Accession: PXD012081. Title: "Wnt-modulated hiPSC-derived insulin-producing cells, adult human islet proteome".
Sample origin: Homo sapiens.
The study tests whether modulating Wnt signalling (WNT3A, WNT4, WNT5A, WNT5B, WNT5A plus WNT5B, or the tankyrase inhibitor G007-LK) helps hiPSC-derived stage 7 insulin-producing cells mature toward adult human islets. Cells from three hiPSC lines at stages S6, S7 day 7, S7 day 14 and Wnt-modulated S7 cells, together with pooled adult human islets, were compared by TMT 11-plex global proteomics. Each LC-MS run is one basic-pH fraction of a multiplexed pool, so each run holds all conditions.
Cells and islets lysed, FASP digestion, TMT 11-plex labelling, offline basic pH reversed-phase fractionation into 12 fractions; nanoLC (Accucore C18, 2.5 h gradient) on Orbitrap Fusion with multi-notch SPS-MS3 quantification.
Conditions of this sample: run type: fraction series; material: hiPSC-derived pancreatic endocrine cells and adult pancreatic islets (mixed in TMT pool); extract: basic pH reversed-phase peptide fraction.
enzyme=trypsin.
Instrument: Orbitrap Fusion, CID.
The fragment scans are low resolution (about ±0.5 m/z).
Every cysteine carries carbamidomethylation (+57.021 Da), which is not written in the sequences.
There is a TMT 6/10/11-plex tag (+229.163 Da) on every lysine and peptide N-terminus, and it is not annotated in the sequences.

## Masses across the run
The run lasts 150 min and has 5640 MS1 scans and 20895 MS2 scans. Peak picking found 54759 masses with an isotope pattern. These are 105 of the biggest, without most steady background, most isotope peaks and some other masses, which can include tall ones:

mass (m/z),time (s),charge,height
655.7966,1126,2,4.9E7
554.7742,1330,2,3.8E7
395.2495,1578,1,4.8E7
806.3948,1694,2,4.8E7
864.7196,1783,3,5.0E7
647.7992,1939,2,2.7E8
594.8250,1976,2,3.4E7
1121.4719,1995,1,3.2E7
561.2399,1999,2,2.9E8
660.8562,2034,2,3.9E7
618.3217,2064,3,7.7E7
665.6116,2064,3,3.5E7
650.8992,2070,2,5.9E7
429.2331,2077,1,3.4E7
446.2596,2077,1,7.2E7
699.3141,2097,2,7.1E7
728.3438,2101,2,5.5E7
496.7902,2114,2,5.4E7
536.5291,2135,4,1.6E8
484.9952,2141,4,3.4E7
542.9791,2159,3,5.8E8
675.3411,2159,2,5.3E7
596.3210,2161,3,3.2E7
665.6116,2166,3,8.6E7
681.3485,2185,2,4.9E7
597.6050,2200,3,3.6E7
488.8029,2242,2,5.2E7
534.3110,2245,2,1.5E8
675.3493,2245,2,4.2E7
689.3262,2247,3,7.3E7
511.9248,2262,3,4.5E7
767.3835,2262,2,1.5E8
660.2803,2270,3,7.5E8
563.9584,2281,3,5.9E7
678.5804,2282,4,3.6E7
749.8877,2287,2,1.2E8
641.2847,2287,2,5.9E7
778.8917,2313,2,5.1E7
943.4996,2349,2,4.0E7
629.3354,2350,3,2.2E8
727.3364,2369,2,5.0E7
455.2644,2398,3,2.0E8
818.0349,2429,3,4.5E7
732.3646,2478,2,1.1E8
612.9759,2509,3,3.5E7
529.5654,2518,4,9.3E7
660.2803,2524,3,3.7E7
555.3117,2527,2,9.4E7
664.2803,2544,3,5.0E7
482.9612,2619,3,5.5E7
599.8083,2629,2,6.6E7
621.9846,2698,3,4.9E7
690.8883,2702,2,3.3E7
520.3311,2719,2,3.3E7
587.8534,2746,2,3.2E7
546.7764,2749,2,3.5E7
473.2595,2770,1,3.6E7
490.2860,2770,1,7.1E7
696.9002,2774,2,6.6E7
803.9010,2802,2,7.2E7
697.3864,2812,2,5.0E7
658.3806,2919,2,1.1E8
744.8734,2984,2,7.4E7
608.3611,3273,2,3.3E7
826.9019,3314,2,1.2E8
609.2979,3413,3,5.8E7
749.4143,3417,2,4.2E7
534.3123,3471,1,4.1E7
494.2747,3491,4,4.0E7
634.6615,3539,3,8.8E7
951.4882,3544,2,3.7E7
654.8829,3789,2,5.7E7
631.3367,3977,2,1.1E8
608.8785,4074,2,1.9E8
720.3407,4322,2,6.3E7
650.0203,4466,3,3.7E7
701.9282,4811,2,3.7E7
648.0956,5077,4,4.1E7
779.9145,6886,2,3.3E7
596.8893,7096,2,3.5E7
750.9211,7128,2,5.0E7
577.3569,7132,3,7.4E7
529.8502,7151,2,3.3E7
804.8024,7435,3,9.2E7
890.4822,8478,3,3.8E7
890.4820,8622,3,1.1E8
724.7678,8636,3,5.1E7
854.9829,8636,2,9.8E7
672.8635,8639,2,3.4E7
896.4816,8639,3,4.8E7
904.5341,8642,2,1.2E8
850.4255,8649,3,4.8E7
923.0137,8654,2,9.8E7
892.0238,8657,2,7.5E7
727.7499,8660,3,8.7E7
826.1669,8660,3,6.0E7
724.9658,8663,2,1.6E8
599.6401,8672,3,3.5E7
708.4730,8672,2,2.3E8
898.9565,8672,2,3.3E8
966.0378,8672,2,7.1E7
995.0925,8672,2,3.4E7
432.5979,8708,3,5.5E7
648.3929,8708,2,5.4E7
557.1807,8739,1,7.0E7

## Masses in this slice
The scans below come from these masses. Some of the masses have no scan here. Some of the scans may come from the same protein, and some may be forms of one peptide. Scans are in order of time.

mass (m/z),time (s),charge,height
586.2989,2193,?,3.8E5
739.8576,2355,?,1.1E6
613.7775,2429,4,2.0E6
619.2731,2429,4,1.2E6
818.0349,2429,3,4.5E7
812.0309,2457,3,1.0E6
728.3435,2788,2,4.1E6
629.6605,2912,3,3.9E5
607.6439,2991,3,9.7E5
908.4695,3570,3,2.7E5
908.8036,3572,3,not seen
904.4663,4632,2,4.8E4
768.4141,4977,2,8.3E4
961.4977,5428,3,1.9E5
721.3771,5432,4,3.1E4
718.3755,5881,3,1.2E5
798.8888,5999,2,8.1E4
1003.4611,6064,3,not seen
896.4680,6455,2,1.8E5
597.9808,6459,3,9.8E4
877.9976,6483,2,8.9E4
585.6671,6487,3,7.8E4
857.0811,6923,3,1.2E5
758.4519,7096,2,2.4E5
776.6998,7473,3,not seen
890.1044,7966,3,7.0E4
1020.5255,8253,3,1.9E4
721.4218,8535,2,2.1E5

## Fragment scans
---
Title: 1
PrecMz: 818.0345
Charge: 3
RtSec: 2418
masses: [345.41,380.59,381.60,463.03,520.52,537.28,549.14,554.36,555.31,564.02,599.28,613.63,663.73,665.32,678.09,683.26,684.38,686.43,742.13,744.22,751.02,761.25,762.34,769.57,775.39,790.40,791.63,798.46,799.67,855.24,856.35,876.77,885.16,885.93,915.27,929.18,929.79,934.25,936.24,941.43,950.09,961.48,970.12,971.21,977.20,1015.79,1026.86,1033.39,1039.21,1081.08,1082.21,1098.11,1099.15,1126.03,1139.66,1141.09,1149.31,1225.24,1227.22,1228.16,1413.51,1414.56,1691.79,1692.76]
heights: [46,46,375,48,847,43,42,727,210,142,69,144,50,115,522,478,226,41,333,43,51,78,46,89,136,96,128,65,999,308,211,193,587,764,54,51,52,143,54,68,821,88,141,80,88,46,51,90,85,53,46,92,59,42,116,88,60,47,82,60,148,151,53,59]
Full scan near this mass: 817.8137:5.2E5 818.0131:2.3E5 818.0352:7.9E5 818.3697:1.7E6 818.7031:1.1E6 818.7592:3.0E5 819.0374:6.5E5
Match: MREDYDSVEQDGDEPGPQR
Estimated probability: 99%
Other contenders: none
Protein: RNA-binding protein 8A (RBM8A, Q9Y5S9)
Fragment assignments:
381.60  b4++
520.52  b6++
537.28  y5-NH3+
554.36  y5+
555.31  y5+ isotope
564.02  b7++
663.73  y12++
665.32  y6-H2O+
678.09  b9++
683.26  y6+
684.38  y6+ isotope
742.13  b10++
744.22  b4-NH3+
761.25  b4+
762.34  b4+ isotope
790.40  b11-H2O++
798.46  y7+
799.67  b11++
855.24  y8+
856.35  y8+ isotope
876.77  b13-NH3++ or b13-H2O++
885.16  b13++
950.09  b14++
970.12  y9+
971.21  y9+ isotope
1026.86  b16++
1039.21  b6+
1139.66  b18++
1227.22  y11+
1228.16  y11+ isotope
1413.51  y13+
1414.56  y13+ isotope
1691.79  y15+
1692.76  y15+ isotope

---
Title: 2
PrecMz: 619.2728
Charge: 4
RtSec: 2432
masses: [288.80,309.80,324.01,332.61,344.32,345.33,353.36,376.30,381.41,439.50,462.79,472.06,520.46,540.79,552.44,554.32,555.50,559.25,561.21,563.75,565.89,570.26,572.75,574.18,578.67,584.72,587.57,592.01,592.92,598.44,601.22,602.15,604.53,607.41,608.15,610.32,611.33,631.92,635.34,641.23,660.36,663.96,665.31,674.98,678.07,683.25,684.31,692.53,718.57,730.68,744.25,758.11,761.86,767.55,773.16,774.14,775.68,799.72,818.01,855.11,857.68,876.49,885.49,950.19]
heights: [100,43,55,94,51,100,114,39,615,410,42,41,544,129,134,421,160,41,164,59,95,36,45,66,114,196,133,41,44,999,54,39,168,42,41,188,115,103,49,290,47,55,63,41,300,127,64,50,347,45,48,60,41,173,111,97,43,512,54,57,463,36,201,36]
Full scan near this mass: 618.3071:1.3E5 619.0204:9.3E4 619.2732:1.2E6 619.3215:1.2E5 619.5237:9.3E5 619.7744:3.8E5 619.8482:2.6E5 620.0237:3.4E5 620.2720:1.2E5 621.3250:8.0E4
Match: unidentified

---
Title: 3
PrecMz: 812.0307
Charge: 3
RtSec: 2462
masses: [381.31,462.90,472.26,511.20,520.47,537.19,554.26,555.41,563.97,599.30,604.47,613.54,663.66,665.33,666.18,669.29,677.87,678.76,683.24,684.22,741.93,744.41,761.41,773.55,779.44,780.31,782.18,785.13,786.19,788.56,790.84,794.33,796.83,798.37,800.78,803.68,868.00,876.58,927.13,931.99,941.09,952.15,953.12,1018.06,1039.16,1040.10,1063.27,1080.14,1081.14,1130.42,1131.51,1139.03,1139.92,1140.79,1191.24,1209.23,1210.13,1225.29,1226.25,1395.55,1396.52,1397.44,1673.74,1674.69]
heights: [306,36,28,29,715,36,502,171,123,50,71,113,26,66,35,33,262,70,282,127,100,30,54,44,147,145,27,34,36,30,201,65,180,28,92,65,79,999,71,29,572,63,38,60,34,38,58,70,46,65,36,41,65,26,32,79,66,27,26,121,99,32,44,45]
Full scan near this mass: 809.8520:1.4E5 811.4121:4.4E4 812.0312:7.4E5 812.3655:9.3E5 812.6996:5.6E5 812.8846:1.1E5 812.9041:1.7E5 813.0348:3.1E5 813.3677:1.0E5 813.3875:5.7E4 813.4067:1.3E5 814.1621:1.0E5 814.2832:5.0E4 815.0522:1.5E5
Compared with scan 1, the neutral mass is about 18.01 Da lighter. The peaks in common include scan 1's b4++, b6++, b7++, b9++, b10++, y5+, y6+ and y7+. Shifted by that mass, divided by the ion's charge: scan 1's b11++ to 790.84, b13++ to 876.58, b14++ to 941.09, b16++ to 1018.06, b18++ to 1130.42.
Match: MREDYDSVEQD[Dehydrated]GDEPGPQR
Estimated probability: 75%
Other contenders: MREDYDSVEQDGD[Dehydrated]EPGPQR, probability 10%
Protein: RNA-binding protein 8A (RBM8A, Q9Y5S9)
Fragment assignments, taking the likeliest candidate:
381.31  b4++
520.47  b6++
537.19  y5-NH3+
554.26  y5+
555.41  y5+ isotope
563.97  b7++
613.54  b8++
665.33  y6-H2O+
677.87  b9++
683.24  y6+
684.22  y6+ isotope
741.93  b10++
761.41  b4+
790.84  b11++
798.37  y7+
876.58  b13++
941.09  b14++
952.15  y9+
953.12  y9+ isotope
1018.06  b16++
1130.42  b18++
1209.23  y11+
1210.13  y11+ isotope
1225.29  b8+
1226.25  b8+ isotope
1395.55  y13+
1396.52  y13+ isotope
1673.74  y15+
1674.69  y15+ isotope

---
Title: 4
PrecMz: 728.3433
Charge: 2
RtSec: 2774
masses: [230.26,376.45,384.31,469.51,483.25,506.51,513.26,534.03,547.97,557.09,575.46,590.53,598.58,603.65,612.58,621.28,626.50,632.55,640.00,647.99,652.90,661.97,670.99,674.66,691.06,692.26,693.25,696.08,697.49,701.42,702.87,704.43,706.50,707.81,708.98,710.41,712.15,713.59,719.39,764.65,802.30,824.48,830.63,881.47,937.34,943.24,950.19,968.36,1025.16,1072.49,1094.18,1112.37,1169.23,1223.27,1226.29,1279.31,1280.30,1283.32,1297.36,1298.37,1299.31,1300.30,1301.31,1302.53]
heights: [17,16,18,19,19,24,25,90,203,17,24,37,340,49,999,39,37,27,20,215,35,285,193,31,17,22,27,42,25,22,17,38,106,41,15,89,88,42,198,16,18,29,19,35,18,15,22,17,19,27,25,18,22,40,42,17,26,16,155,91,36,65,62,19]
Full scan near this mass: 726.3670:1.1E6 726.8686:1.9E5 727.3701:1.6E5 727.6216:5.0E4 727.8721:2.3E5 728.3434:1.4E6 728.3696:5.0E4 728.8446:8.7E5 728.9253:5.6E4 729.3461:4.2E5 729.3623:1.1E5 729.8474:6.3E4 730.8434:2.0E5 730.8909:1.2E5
Match: GGSGSGPTIEEVD + a sodium ion in place of a proton (+21.982 Da) (site open)
Estimated probability: 40%
Other contenders: something unlisted, probability 60%
Protein: Heat shock 70 kDa protein 1A (HSPA1A, P0DMV8), if the peptide is right
Fragment assignments:
513.26  y4+
575.46  b5+
626.50  y5+
632.55  b6+
701.42  a7+
719.39  prec-H2O++
824.48  y7+
881.47  y8+
1072.49  b10+

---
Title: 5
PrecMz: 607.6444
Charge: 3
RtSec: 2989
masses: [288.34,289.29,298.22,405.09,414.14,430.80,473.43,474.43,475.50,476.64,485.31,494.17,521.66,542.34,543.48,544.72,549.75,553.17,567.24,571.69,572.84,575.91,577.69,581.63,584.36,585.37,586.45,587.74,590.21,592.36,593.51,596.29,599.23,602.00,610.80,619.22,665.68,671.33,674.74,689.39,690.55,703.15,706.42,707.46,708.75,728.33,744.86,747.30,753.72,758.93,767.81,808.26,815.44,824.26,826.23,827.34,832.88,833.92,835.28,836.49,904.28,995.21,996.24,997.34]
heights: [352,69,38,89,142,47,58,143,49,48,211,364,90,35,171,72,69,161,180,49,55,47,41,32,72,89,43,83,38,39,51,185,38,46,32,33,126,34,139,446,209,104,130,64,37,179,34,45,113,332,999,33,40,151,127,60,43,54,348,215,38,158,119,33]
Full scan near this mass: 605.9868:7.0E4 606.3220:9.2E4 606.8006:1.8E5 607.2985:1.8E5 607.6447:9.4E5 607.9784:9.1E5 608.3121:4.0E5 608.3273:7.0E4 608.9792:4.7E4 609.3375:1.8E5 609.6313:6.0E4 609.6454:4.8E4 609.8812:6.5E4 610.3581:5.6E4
Match: VTLYECHSQGEIR
Estimated probability: 99%
Other contenders: none
Protein: Polycomb protein EED (EED, O75530)
Fragment assignments:
288.34  y2+
414.14  y7++
474.43  y4+
475.50  y4+ isotope
494.17  y8++
543.48  b3+
567.24  b7++
584.36  y5-H2O+
585.37  y5-NH3+
586.45  y5-NH3+ isotope
665.68  b9-H2O++ or b9-NH3++
674.74  b9++
689.39  y6+
690.55  y6+ isotope
703.15  b10++
706.42  b4+
707.46  b4+ isotope
767.81  b11++
824.26  b12++
826.23  y7+
827.34  y7+ isotope
835.28  b5+

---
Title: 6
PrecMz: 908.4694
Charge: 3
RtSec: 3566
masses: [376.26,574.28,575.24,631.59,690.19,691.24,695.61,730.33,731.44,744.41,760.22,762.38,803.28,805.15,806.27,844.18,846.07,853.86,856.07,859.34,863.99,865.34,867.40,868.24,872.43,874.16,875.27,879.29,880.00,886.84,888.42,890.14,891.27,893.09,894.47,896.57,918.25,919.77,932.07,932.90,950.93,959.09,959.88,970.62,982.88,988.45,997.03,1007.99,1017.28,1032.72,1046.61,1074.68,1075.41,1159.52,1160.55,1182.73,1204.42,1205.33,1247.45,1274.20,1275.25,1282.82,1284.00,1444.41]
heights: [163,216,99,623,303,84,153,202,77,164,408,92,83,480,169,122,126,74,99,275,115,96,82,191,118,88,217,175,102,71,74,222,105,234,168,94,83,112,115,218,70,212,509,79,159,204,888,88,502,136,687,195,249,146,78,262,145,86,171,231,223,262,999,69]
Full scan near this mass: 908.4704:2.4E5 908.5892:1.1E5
Match: ESEDDLNKESEEEVGPTK via the M+1 peak
Estimated probability: 99%
Other contenders: none
Protein: 17S U2 SnRNP complex component HTATSF1 (HTATSF1, O43719)
Fragment assignments:
376.26  y1+
574.28  y3+
690.19  b4+
691.24  b4+ isotope
730.33  y5+
731.44  y5+ isotope
803.28  b10++
805.15  b5+
806.27  b5+ isotope
846.07  y11++
859.34  y6+
918.25  b6+
932.90  b12++
959.88  y13++
988.45  y7+
997.03  b13++
1007.99  y14-H2O++
1017.28  y14++
1046.61  b14++
1074.68  y15++
1075.41  b15++
1182.73  y17++
1204.42  y9+
1205.33  y9+ isotope

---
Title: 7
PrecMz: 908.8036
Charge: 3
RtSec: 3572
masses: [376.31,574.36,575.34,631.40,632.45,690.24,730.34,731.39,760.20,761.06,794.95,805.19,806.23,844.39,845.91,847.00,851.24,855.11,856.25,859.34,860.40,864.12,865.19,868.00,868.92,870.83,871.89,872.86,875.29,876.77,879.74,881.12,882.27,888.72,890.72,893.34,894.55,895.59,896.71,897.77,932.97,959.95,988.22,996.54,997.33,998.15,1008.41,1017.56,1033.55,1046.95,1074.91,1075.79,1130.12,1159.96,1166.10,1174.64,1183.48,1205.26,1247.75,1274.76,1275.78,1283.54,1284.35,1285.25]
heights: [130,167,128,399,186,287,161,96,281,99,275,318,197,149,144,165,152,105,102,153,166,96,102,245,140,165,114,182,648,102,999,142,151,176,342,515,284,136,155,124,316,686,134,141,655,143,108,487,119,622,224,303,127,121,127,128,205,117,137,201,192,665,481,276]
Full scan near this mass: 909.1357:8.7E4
Match: ESEDDLN[Deamidated]KESEEEVGPTK via the M+1 peak
Estimated probability: 90%
Other contenders: none
Protein: 17S U2 SnRNP complex component HTATSF1 (HTATSF1, O43719)
Fragment assignments:
376.31  y1+
574.36  y3+
631.40  y4+
632.45  y4+ isotope
690.24  b4+
730.34  y5+
731.39  y5+ isotope
760.20  y16+++ or b9++
794.95  b10-H2O++
805.19  b5+
806.23  b5+ isotope
845.91  y11++
859.34  y6+ or b11-H2O++
932.97  b12++
959.95  y13++
997.33  b13++
1017.56  y14++
1033.55  b7+
1046.95  b14++
1074.91  y15++
1075.79  b15++
1183.48  y17++

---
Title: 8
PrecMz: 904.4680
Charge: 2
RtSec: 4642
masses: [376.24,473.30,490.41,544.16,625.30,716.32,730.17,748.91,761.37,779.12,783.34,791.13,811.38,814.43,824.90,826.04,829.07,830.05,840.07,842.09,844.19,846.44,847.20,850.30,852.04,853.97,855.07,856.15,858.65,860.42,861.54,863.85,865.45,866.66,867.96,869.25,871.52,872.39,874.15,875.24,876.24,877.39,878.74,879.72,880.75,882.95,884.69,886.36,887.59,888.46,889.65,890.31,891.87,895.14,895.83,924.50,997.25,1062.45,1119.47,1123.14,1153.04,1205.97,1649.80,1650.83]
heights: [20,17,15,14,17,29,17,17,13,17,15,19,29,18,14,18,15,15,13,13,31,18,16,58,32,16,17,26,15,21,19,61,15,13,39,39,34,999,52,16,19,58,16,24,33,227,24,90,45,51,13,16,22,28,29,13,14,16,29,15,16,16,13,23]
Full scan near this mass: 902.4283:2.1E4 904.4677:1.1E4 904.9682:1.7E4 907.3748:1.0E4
Match: GPIQWM[Oxidation]ACENK
Estimated probability: 90%
Other contenders: none
Protein: Voltage-dependent calcium channel subunit alpha-2/delta-1 (CACNA2D1, P54289)
Fragment assignments:
376.24  y1+
811.38  b5+
850.30  y5+

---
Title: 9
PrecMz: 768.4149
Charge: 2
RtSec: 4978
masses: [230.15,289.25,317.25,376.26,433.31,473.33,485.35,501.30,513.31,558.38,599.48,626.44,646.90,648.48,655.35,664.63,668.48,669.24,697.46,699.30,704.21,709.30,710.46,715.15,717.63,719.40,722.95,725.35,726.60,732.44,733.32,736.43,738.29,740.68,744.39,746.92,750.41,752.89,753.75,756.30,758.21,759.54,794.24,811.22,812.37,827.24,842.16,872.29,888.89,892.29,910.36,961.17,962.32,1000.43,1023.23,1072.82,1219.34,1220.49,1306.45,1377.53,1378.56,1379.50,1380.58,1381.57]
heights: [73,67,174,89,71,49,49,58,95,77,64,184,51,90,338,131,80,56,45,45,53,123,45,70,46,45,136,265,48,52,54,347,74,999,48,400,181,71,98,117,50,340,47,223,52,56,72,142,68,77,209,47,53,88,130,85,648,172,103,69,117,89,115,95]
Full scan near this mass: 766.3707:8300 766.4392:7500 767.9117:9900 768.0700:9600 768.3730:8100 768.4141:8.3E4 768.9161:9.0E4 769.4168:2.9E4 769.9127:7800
Match: SPVLVFQCNSR
Estimated probability: 99%
Other contenders: none
Protein: E3 ubiquitin-protein ligase parkin (PRKN, O60260)
Fragment assignments:
289.25  a1+
317.25  b1+
376.26  y3+
485.35  a3+
513.31  b3+
626.44  b4+
697.46  a5+
725.35  b5+
759.54  prec-H2O++
794.24  y6-NH3+
811.22  y6+
812.37  y6+ isotope
872.29  b6+
892.29  y7-H2O+
910.36  y7+
1000.43  b7+
1023.23  y8+
1219.34  y10+
1220.49  y10+ isotope

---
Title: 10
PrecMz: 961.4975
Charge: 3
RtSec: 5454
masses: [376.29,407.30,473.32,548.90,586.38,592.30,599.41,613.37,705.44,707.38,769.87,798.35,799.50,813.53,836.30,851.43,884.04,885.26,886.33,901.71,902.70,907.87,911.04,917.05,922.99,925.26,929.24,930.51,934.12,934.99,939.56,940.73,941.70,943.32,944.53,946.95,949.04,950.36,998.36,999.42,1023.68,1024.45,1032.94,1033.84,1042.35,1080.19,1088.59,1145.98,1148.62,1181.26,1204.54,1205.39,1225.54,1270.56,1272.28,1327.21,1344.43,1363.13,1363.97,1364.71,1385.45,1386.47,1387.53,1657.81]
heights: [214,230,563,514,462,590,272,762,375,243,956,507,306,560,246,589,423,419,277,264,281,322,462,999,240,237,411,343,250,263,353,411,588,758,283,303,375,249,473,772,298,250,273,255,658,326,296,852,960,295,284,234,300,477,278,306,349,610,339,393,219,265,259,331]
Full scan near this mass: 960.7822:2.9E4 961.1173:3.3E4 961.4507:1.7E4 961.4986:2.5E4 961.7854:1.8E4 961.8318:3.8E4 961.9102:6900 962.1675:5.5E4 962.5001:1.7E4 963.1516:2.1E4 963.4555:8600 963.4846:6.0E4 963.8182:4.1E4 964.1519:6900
Match: LLKPGEEPSEYTDEEDTKD
Estimated probability: 99%
Other contenders: none
Protein: Membrane-associated progesterone receptor component 2 (PGRMC2, O15173)
Fragment assignments:
407.30  b3++
548.90  b6++
592.30  y3+
613.37  b7++
705.44  b9++
707.38  y4+
769.87  b10++
813.53  b3+
836.30  y5+
851.43  b11++
1088.59  b15++
1145.98  b16++
1181.26  y8+
1225.54  b7+
1270.56  y18++
1344.43  y9+
1657.81  y12+

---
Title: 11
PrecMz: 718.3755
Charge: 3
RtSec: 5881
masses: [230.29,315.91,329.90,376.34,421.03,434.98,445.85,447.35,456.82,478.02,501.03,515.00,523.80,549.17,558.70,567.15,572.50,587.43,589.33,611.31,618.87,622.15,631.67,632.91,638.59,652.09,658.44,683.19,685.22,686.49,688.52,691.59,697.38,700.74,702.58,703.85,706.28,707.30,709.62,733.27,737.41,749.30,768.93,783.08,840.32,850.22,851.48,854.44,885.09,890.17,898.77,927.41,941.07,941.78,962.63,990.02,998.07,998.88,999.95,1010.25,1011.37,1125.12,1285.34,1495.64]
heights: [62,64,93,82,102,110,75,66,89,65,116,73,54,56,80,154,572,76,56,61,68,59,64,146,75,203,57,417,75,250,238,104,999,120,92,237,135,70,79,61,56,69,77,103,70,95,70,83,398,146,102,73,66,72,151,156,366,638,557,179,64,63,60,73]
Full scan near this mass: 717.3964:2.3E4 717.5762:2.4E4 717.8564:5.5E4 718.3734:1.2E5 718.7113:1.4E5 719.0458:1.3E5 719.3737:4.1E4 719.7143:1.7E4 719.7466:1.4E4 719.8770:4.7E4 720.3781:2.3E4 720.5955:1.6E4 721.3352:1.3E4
Match: KAPLCDCTCFGLPR
Estimated probability: 99%
Other contenders: none
Protein: Vesicular glutamate transporter 2 (SLC17A6, Q9P2U8)
Fragment assignments:
329.90  b2++
434.98  b4++
515.00  b5++
572.50  b6++
587.43  b1+
589.33  y5+
658.44  b2+
737.41  b3-H2O+
749.30  y6+
783.08  b9++
850.22  y7+
851.48  b4-NH3+
885.09  b11++
941.78  b12++
990.02  b13++
1010.25  y8+
1011.37  y8+ isotope
1285.34  y10+
1495.64  y12+

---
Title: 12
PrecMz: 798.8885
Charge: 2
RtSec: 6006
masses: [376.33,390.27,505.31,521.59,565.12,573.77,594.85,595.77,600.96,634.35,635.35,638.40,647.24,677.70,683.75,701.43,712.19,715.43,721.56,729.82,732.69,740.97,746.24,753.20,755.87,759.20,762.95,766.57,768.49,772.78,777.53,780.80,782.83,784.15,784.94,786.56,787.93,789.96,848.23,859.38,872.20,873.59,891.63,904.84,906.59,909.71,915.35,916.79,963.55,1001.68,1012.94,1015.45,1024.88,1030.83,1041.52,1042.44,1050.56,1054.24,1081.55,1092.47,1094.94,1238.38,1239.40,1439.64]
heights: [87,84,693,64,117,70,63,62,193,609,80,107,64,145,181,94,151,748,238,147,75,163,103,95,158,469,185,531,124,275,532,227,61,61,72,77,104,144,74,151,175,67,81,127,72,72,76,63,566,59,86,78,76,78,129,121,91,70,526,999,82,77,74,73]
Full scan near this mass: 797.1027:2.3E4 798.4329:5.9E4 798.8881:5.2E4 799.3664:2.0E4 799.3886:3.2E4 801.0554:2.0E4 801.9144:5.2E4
Match: CDPVFDFGTGPR
Estimated probability: 90%
Other contenders: none
Protein: Eukaryotic translation initiation factor 2A (EIF2A, Q9BY44)
Fragment assignments:
390.27  b1+
505.31  b2+
634.35  y6+
635.35  y6+ isotope
701.43  b4+
789.96  prec-H2O++
963.55  b6+
1092.47  y10+

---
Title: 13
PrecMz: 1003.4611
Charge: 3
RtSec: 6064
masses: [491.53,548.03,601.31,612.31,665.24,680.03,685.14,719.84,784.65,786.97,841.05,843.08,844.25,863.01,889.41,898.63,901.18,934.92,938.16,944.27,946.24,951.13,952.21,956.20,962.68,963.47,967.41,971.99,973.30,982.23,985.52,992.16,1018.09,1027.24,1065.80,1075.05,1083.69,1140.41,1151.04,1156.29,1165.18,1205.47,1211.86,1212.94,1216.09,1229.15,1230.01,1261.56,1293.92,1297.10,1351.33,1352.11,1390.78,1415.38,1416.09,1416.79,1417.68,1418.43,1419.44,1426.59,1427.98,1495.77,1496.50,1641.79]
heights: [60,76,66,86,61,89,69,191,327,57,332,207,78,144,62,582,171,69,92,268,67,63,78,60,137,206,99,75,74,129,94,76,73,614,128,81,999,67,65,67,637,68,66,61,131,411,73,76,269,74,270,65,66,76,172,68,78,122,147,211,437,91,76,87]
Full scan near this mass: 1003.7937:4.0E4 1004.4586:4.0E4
Match: TDRLEHLESQELDEQIYQEDEC
Estimated probability: 99%
Other contenders: none
Protein: Transcription factor ETV6 (ETV6, P41212)
Fragment assignments:
491.53  b6++
548.03  b7++
612.31  b8++
680.03  y5+
719.84  b10++
784.65  b11++
841.05  b12++
843.08  y6+
844.25  y6+ isotope
863.01  b19+++
889.41  b13-H2O++
898.63  b13++
901.18  b20+++
944.27  b21+++
956.20  y7+
963.47  b6-H2O+ or b14++
1018.09  b15-H2O++
1027.24  b15++
1083.69  b16++
1165.18  b17++
1229.15  b18++
1293.92  b19++
1351.33  b20++
1416.09  b21++

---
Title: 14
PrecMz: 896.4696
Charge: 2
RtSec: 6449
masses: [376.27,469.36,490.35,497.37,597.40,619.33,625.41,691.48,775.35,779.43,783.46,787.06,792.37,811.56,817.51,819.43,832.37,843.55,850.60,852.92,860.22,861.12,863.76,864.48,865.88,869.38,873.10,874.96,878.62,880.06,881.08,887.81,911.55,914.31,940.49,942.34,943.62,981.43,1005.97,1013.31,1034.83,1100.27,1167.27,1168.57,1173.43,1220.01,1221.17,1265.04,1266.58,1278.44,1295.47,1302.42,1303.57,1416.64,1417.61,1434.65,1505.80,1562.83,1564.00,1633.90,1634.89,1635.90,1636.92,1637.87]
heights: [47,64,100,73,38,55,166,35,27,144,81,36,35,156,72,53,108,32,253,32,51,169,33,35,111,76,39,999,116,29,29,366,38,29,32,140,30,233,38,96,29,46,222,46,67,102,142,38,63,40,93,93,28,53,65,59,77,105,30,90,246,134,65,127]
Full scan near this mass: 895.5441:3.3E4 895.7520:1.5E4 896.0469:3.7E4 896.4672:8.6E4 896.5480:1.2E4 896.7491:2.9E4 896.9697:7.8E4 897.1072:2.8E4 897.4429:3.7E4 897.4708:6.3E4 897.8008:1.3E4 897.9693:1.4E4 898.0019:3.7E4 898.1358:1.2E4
Against scan 8, the neutral mass is about 16.00 Da lighter. The peaks in common include scan 8's b5+, y1+ and y5+.
Match: GPIQWMACENK
Estimated probability: 99%
Other contenders: none
Protein: Voltage-dependent calcium channel subunit alpha-2/delta-1 (CACNA2D1, P54289)
Fragment assignments:
376.27  y1+
469.36  a3+
490.35  y2+
497.37  b3+
597.40  a4+
619.33  y3+
625.41  b4+
779.43  y4+
783.46  a5+
811.56  b5+
832.37  y5-H2O+
850.60  y5+
887.81  prec-H2O++
942.34  b6+
981.43  y6+
1013.31  b7+
1167.27  y7+
1173.43  b8+
1278.44  y8-NH3+
1295.47  y8+
1302.42  b9+
1303.57  b9+ isotope
1416.64  b10+
1505.80  y10+

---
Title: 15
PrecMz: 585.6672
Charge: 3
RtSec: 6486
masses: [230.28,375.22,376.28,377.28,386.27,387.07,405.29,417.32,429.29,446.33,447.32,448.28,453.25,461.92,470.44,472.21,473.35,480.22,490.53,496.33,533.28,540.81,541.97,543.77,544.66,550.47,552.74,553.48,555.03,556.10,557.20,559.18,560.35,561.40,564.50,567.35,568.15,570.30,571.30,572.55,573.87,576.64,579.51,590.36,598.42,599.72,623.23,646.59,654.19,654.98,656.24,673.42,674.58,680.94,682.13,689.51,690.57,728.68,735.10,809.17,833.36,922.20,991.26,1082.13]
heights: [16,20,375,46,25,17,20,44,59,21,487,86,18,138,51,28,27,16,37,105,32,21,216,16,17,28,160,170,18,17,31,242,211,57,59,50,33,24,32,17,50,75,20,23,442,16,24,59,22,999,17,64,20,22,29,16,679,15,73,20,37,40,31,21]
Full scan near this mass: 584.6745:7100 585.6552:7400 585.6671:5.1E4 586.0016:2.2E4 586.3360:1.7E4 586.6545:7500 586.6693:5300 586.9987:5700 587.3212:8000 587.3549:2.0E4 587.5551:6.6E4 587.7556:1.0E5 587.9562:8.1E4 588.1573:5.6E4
Match: SYSQNLCLLAK
Estimated probability: 99%
Other contenders: none
Protein: Histone acetyltransferase KAT5 (KAT5, Q92993)
Fragment assignments:
376.28  y1+
377.28  y1+ isotope
417.32  y5++
429.29  y2-H2O+
447.32  y2+
448.28  y2+ isotope
461.92  b6++
480.22  b2+
541.97  b7++
567.35  b3+
598.42  b8++
654.98  b9++
673.42  y4+
674.58  y4+ isotope
690.57  b10++

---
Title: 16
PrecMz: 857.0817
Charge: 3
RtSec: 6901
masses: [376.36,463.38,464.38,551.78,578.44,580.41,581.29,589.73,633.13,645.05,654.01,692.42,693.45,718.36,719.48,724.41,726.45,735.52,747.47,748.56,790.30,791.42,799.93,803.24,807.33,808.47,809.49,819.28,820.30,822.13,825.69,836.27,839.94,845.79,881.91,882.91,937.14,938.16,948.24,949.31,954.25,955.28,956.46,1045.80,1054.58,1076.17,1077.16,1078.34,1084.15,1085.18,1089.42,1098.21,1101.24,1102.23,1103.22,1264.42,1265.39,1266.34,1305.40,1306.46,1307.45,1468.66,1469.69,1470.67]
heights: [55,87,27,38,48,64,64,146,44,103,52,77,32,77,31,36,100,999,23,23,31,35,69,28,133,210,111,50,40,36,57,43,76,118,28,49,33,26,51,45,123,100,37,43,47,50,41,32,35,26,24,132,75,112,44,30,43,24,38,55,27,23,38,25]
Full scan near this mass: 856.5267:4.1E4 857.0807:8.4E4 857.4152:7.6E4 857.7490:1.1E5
Match: QSCITEQTQYFFDNDSK
Estimated probability: 99%
Other contenders: none
Protein: Voltage-dependent calcium channel subunit alpha-2/delta-1 (CACNA2D1, P54289)
Fragment assignments:
376.36  y1+
463.38  y2+
464.38  y2+ isotope
578.44  y3+
589.73  b8++
692.42  y4+
693.45  y4+ isotope
718.36  b4+
719.48  b4+ isotope
747.47  y10++
790.30  y5-NH3+
807.33  y5+
808.47  b11++
819.28  b5+
881.91  b12++
954.25  y6+
1264.42  y8+
1468.66  b10+

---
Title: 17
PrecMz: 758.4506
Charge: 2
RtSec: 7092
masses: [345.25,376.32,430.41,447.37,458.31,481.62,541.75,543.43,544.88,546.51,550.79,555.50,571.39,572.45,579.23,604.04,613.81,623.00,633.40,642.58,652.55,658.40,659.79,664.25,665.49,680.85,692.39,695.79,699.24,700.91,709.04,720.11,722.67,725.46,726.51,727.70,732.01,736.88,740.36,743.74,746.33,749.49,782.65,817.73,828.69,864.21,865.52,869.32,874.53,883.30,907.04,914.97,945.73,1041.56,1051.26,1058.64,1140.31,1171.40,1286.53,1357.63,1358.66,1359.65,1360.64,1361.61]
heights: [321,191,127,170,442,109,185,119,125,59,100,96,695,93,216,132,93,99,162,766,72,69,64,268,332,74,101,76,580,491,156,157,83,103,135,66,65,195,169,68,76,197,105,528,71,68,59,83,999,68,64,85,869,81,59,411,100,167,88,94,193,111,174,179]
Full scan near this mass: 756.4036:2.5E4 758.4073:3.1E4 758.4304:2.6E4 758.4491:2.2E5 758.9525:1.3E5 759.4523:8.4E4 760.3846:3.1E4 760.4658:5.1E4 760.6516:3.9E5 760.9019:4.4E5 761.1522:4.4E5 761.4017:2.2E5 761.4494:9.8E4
Match: DLLAGPSWAK
Estimated probability: 99%
Other contenders: none
Protein: tRNA endonuclease ANKZF1 (ANKZF1, Q9H8Y5)
Fragment assignments:
345.25  b1+
376.32  y1+
430.41  a2+ or y2-NH3+
447.37  y2+
458.31  b2+
543.43  a3+
571.39  b3+
572.45  b3+ isotope
633.40  y3+
642.58  b4+
749.49  prec-H2O++
817.73  y5+
865.52  b7-H2O+
874.53  y6+
945.73  y7+
1058.64  y8+

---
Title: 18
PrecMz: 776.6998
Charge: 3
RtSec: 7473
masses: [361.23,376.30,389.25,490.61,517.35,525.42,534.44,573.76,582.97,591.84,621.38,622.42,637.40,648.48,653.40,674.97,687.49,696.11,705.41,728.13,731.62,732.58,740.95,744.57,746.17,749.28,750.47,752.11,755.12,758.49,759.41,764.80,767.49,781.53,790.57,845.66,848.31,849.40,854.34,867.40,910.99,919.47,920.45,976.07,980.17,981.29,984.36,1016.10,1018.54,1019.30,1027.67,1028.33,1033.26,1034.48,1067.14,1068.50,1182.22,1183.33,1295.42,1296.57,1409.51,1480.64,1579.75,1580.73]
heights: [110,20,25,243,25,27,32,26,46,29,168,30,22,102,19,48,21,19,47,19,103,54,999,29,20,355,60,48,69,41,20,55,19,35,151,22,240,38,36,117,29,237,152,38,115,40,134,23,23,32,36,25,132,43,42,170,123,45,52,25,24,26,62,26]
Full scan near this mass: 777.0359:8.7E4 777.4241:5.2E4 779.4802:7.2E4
Match: DEYDDLSDLNAVQMESVR
Estimated probability: 99%
Other contenders: none
Protein: Membrane-associated progesterone receptor component 2 (PGRMC2, O15173)
Fragment assignments:
361.23  y3+
490.61  b6++
517.35  y9++
573.76  y10++
621.38  y5+
622.42  y5+ isotope
637.40  b3+
648.48  b9++
674.97  y12++
705.41  b10++
731.62  y13++ or b11-H2O++
740.95  b11++
749.28  y6+
750.47  y6+ isotope
752.11  b4+
790.57  b12++
848.31  y7+
849.40  y7+ isotope
854.34  b13++
867.40  b5+
910.99  b14-H2O++
919.47  y8+
920.45  y8+ isotope
980.17  b6+
981.29  b6+ isotope
984.36  b15++
1033.26  y9+
1068.50  b17-H2O++
1182.22  b8+
1183.33  b8+ isotope
1295.42  b9+
1296.57  b9+ isotope
1409.51  b10+
1480.64  b11+
1579.75  b12+
1580.73  b12+ isotope

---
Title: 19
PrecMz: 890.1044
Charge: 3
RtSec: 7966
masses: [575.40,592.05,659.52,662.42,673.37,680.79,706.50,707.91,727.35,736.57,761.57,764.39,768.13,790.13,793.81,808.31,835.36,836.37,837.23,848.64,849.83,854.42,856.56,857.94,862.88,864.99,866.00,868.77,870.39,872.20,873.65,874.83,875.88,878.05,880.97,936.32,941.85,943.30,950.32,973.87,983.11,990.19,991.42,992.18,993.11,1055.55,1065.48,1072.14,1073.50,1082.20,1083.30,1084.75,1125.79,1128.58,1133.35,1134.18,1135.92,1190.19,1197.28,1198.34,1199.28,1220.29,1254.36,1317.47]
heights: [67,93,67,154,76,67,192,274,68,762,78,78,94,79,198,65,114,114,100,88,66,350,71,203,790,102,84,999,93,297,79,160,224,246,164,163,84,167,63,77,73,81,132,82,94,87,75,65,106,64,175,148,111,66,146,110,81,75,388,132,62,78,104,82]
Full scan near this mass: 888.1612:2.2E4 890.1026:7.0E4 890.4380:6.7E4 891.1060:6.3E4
Match: GSEGLYM[Oxidation]VN[Deamidated]GPPHFTESTVFPR
Estimated probability: 98%
Other contenders: none
Protein: Eukaryotic translation initiation factor 2A (EIF2A, Q9BY44)
Fragment assignments:
659.52  y11++
673.37  b5+
706.50  y6+
707.91  y12++
727.35  y13-H2O++
736.57  y13++
793.81  y14++ or b13++
808.31  a6+
835.36  y7+
857.94  b14-H2O++
936.32  y8+
1083.30  y9+ or y19++
1125.79  b19++
1197.28  b9+
1198.34  b9+ isotope
1254.36  b10+
1317.47  y11+

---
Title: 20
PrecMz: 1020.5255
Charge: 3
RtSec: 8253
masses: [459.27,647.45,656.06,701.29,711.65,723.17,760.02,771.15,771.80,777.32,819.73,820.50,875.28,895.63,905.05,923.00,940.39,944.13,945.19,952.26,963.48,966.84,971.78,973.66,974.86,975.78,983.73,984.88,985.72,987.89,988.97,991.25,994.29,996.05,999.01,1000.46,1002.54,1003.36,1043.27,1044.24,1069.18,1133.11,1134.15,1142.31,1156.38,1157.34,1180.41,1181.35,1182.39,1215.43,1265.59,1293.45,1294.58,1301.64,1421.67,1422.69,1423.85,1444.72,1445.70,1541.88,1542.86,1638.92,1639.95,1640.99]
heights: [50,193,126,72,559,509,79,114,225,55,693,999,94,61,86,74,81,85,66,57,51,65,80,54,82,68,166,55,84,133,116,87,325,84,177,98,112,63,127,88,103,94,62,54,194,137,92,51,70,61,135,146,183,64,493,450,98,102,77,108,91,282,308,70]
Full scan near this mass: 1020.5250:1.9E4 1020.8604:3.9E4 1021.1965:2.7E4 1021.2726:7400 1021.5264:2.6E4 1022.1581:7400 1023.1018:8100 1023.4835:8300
Match: NDIEWGVLHQPPPPAGSEEGSAWK
Estimated probability: 90%
Other contenders: none
Protein: Mid1-interacting protein 1 (MID1IP1, Q9NPA3)
Fragment assignments:
459.27  b2+
647.45  b9++
701.29  b4+
711.65  b10++
723.17  y12++
760.02  b11++
771.80  y13++
777.32  y5+
819.73  y14++
952.26  y16++
1043.27  b7+
1044.24  b7+ isotope
1133.11  b19-H2O++
1142.31  b19++
1156.38  b8+
1157.34  b8+ isotope
1180.41  y20++
1265.59  a9+
1293.45  b9+
1301.64  y22++
1421.67  b10+
1422.69  b10+ isotope
1444.72  y12+
1445.70  y12+ isotope
1541.88  y13+
1542.86  y13+ isotope
1638.92  y14+
1639.95  y14+ isotope

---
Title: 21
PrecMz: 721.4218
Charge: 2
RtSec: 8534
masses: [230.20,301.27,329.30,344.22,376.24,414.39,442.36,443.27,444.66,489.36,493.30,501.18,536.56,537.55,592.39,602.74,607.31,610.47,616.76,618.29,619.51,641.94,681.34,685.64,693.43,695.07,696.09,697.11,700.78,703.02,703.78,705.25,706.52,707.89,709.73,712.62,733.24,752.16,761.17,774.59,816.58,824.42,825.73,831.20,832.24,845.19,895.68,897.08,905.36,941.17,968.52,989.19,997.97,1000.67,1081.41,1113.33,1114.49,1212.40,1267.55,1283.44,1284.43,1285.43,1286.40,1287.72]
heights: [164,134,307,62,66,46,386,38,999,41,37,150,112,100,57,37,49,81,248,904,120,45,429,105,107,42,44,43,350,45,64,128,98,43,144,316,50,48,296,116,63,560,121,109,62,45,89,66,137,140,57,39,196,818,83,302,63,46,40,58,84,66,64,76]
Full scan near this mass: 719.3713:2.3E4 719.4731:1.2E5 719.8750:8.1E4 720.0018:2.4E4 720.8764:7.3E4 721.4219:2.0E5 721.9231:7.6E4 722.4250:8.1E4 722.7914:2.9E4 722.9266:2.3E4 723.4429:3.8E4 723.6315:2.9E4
Match: VLPAVDGSIWR
Estimated probability: 99%
Other contenders: none
Protein: GDP-fucose transporter 1 (SLC35C1, Q96A29)
Fragment assignments:
301.27  a1+
329.30  b1+
344.22  y2-NH3+
414.39  a2+
442.36  b2+
443.27  b2+ isotope
501.18  y9++
592.39  b4-H2O+
610.47  b4+
618.29  y5+
709.73  b5+
712.62  prec-H2O++
733.24  y6+
824.42  b6+
968.52  b8+
1000.67  y9+
1113.33  y10+
1114.49  y10+ isotope

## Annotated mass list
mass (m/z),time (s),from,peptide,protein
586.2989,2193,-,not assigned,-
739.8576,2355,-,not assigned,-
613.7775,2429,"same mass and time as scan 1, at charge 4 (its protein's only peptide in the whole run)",MREDYDSVEQDGDEPGPQR,RBM8A (rests on one peptide)
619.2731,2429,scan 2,not assigned,-
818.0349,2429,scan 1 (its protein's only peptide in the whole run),MREDYDSVEQDGDEPGPQR,RBM8A (rests on one peptide)
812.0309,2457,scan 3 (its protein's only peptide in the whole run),MREDYDSVEQD[Dehydrated]GDEPGPQR (site uncertain),RBM8A (rests on one peptide)
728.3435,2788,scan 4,GGSGSGPTIEEVD with a sodium ion in place of a proton (+21.982 Da); the site is not settled (only a guess),"HSPA1A, if the peptide is right"
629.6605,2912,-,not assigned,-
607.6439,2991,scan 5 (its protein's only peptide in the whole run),VTLYECHSQGEIR,EED (rests on one peptide)
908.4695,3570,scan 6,ESEDDLNKESEEEVGPTK via the M+1 peak,HTATSF1
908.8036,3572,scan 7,ESEDDLN[Deamidated]KESEEEVGPTK via the M+1 peak,HTATSF1
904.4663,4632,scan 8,GPIQWM[Oxidation]ACENK,CACNA2D1
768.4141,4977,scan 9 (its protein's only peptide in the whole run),SPVLVFQCNSR,PRKN (rests on one peptide)
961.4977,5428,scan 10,LLKPGEEPSEYTDEEDTKD,PGRMC2
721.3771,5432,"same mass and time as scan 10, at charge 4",LLKPGEEPSEYTDEEDTKD,PGRMC2
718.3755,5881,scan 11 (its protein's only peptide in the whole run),KAPLCDCTCFGLPR,SLC17A6 (rests on one peptide)
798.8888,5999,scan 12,CDPVFDFGTGPR,EIF2A
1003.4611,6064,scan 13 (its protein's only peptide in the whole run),TDRLEHLESQELDEQIYQEDEC,ETV6 (rests on one peptide)
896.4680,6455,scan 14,GPIQWMACENK,CACNA2D1
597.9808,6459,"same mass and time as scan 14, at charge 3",GPIQWMACENK,CACNA2D1
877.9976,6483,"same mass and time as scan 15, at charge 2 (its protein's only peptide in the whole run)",SYSQNLCLLAK,KAT5 (rests on one peptide)
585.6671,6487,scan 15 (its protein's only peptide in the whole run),SYSQNLCLLAK,KAT5 (rests on one peptide)
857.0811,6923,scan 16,QSCITEQTQYFFDNDSK,CACNA2D1
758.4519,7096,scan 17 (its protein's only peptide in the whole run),DLLAGPSWAK,ANKZF1 (rests on one peptide)
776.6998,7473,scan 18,DEYDDLSDLNAVQMESVR,PGRMC2
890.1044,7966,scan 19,GSEGLYM[Oxidation]VN[Deamidated]GPPHFTESTVFPR,EIF2A
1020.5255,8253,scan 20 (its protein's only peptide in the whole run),NDIEWGVLHQPPPPAGSEEGSAWK,MID1IP1 (rests on one peptide)
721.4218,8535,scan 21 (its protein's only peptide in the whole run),VLPAVDGSIWR,SLC35C1 (rests on one peptide)

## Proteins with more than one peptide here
- Scans 8, 14 and 16: 2 peptides of Voltage-dependent calcium channel subunit alpha-2/delta-1 (CACNA2D1, P54289). These scans cover residues 397-407 and 972-988 of its 1103 residues.
- Scans 10 and 18: 2 peptides of Membrane-associated progesterone receptor component 2 (PGRMC2, O15173). These scans cover residues 167-184 and 200-218 of its 223 residues.
- Scans 12 and 19: 2 peptides of Eukaryotic translation initiation factor 2A (EIF2A, Q9BY44). These scans cover residues 12-33 and 306-317 of its 585 residues.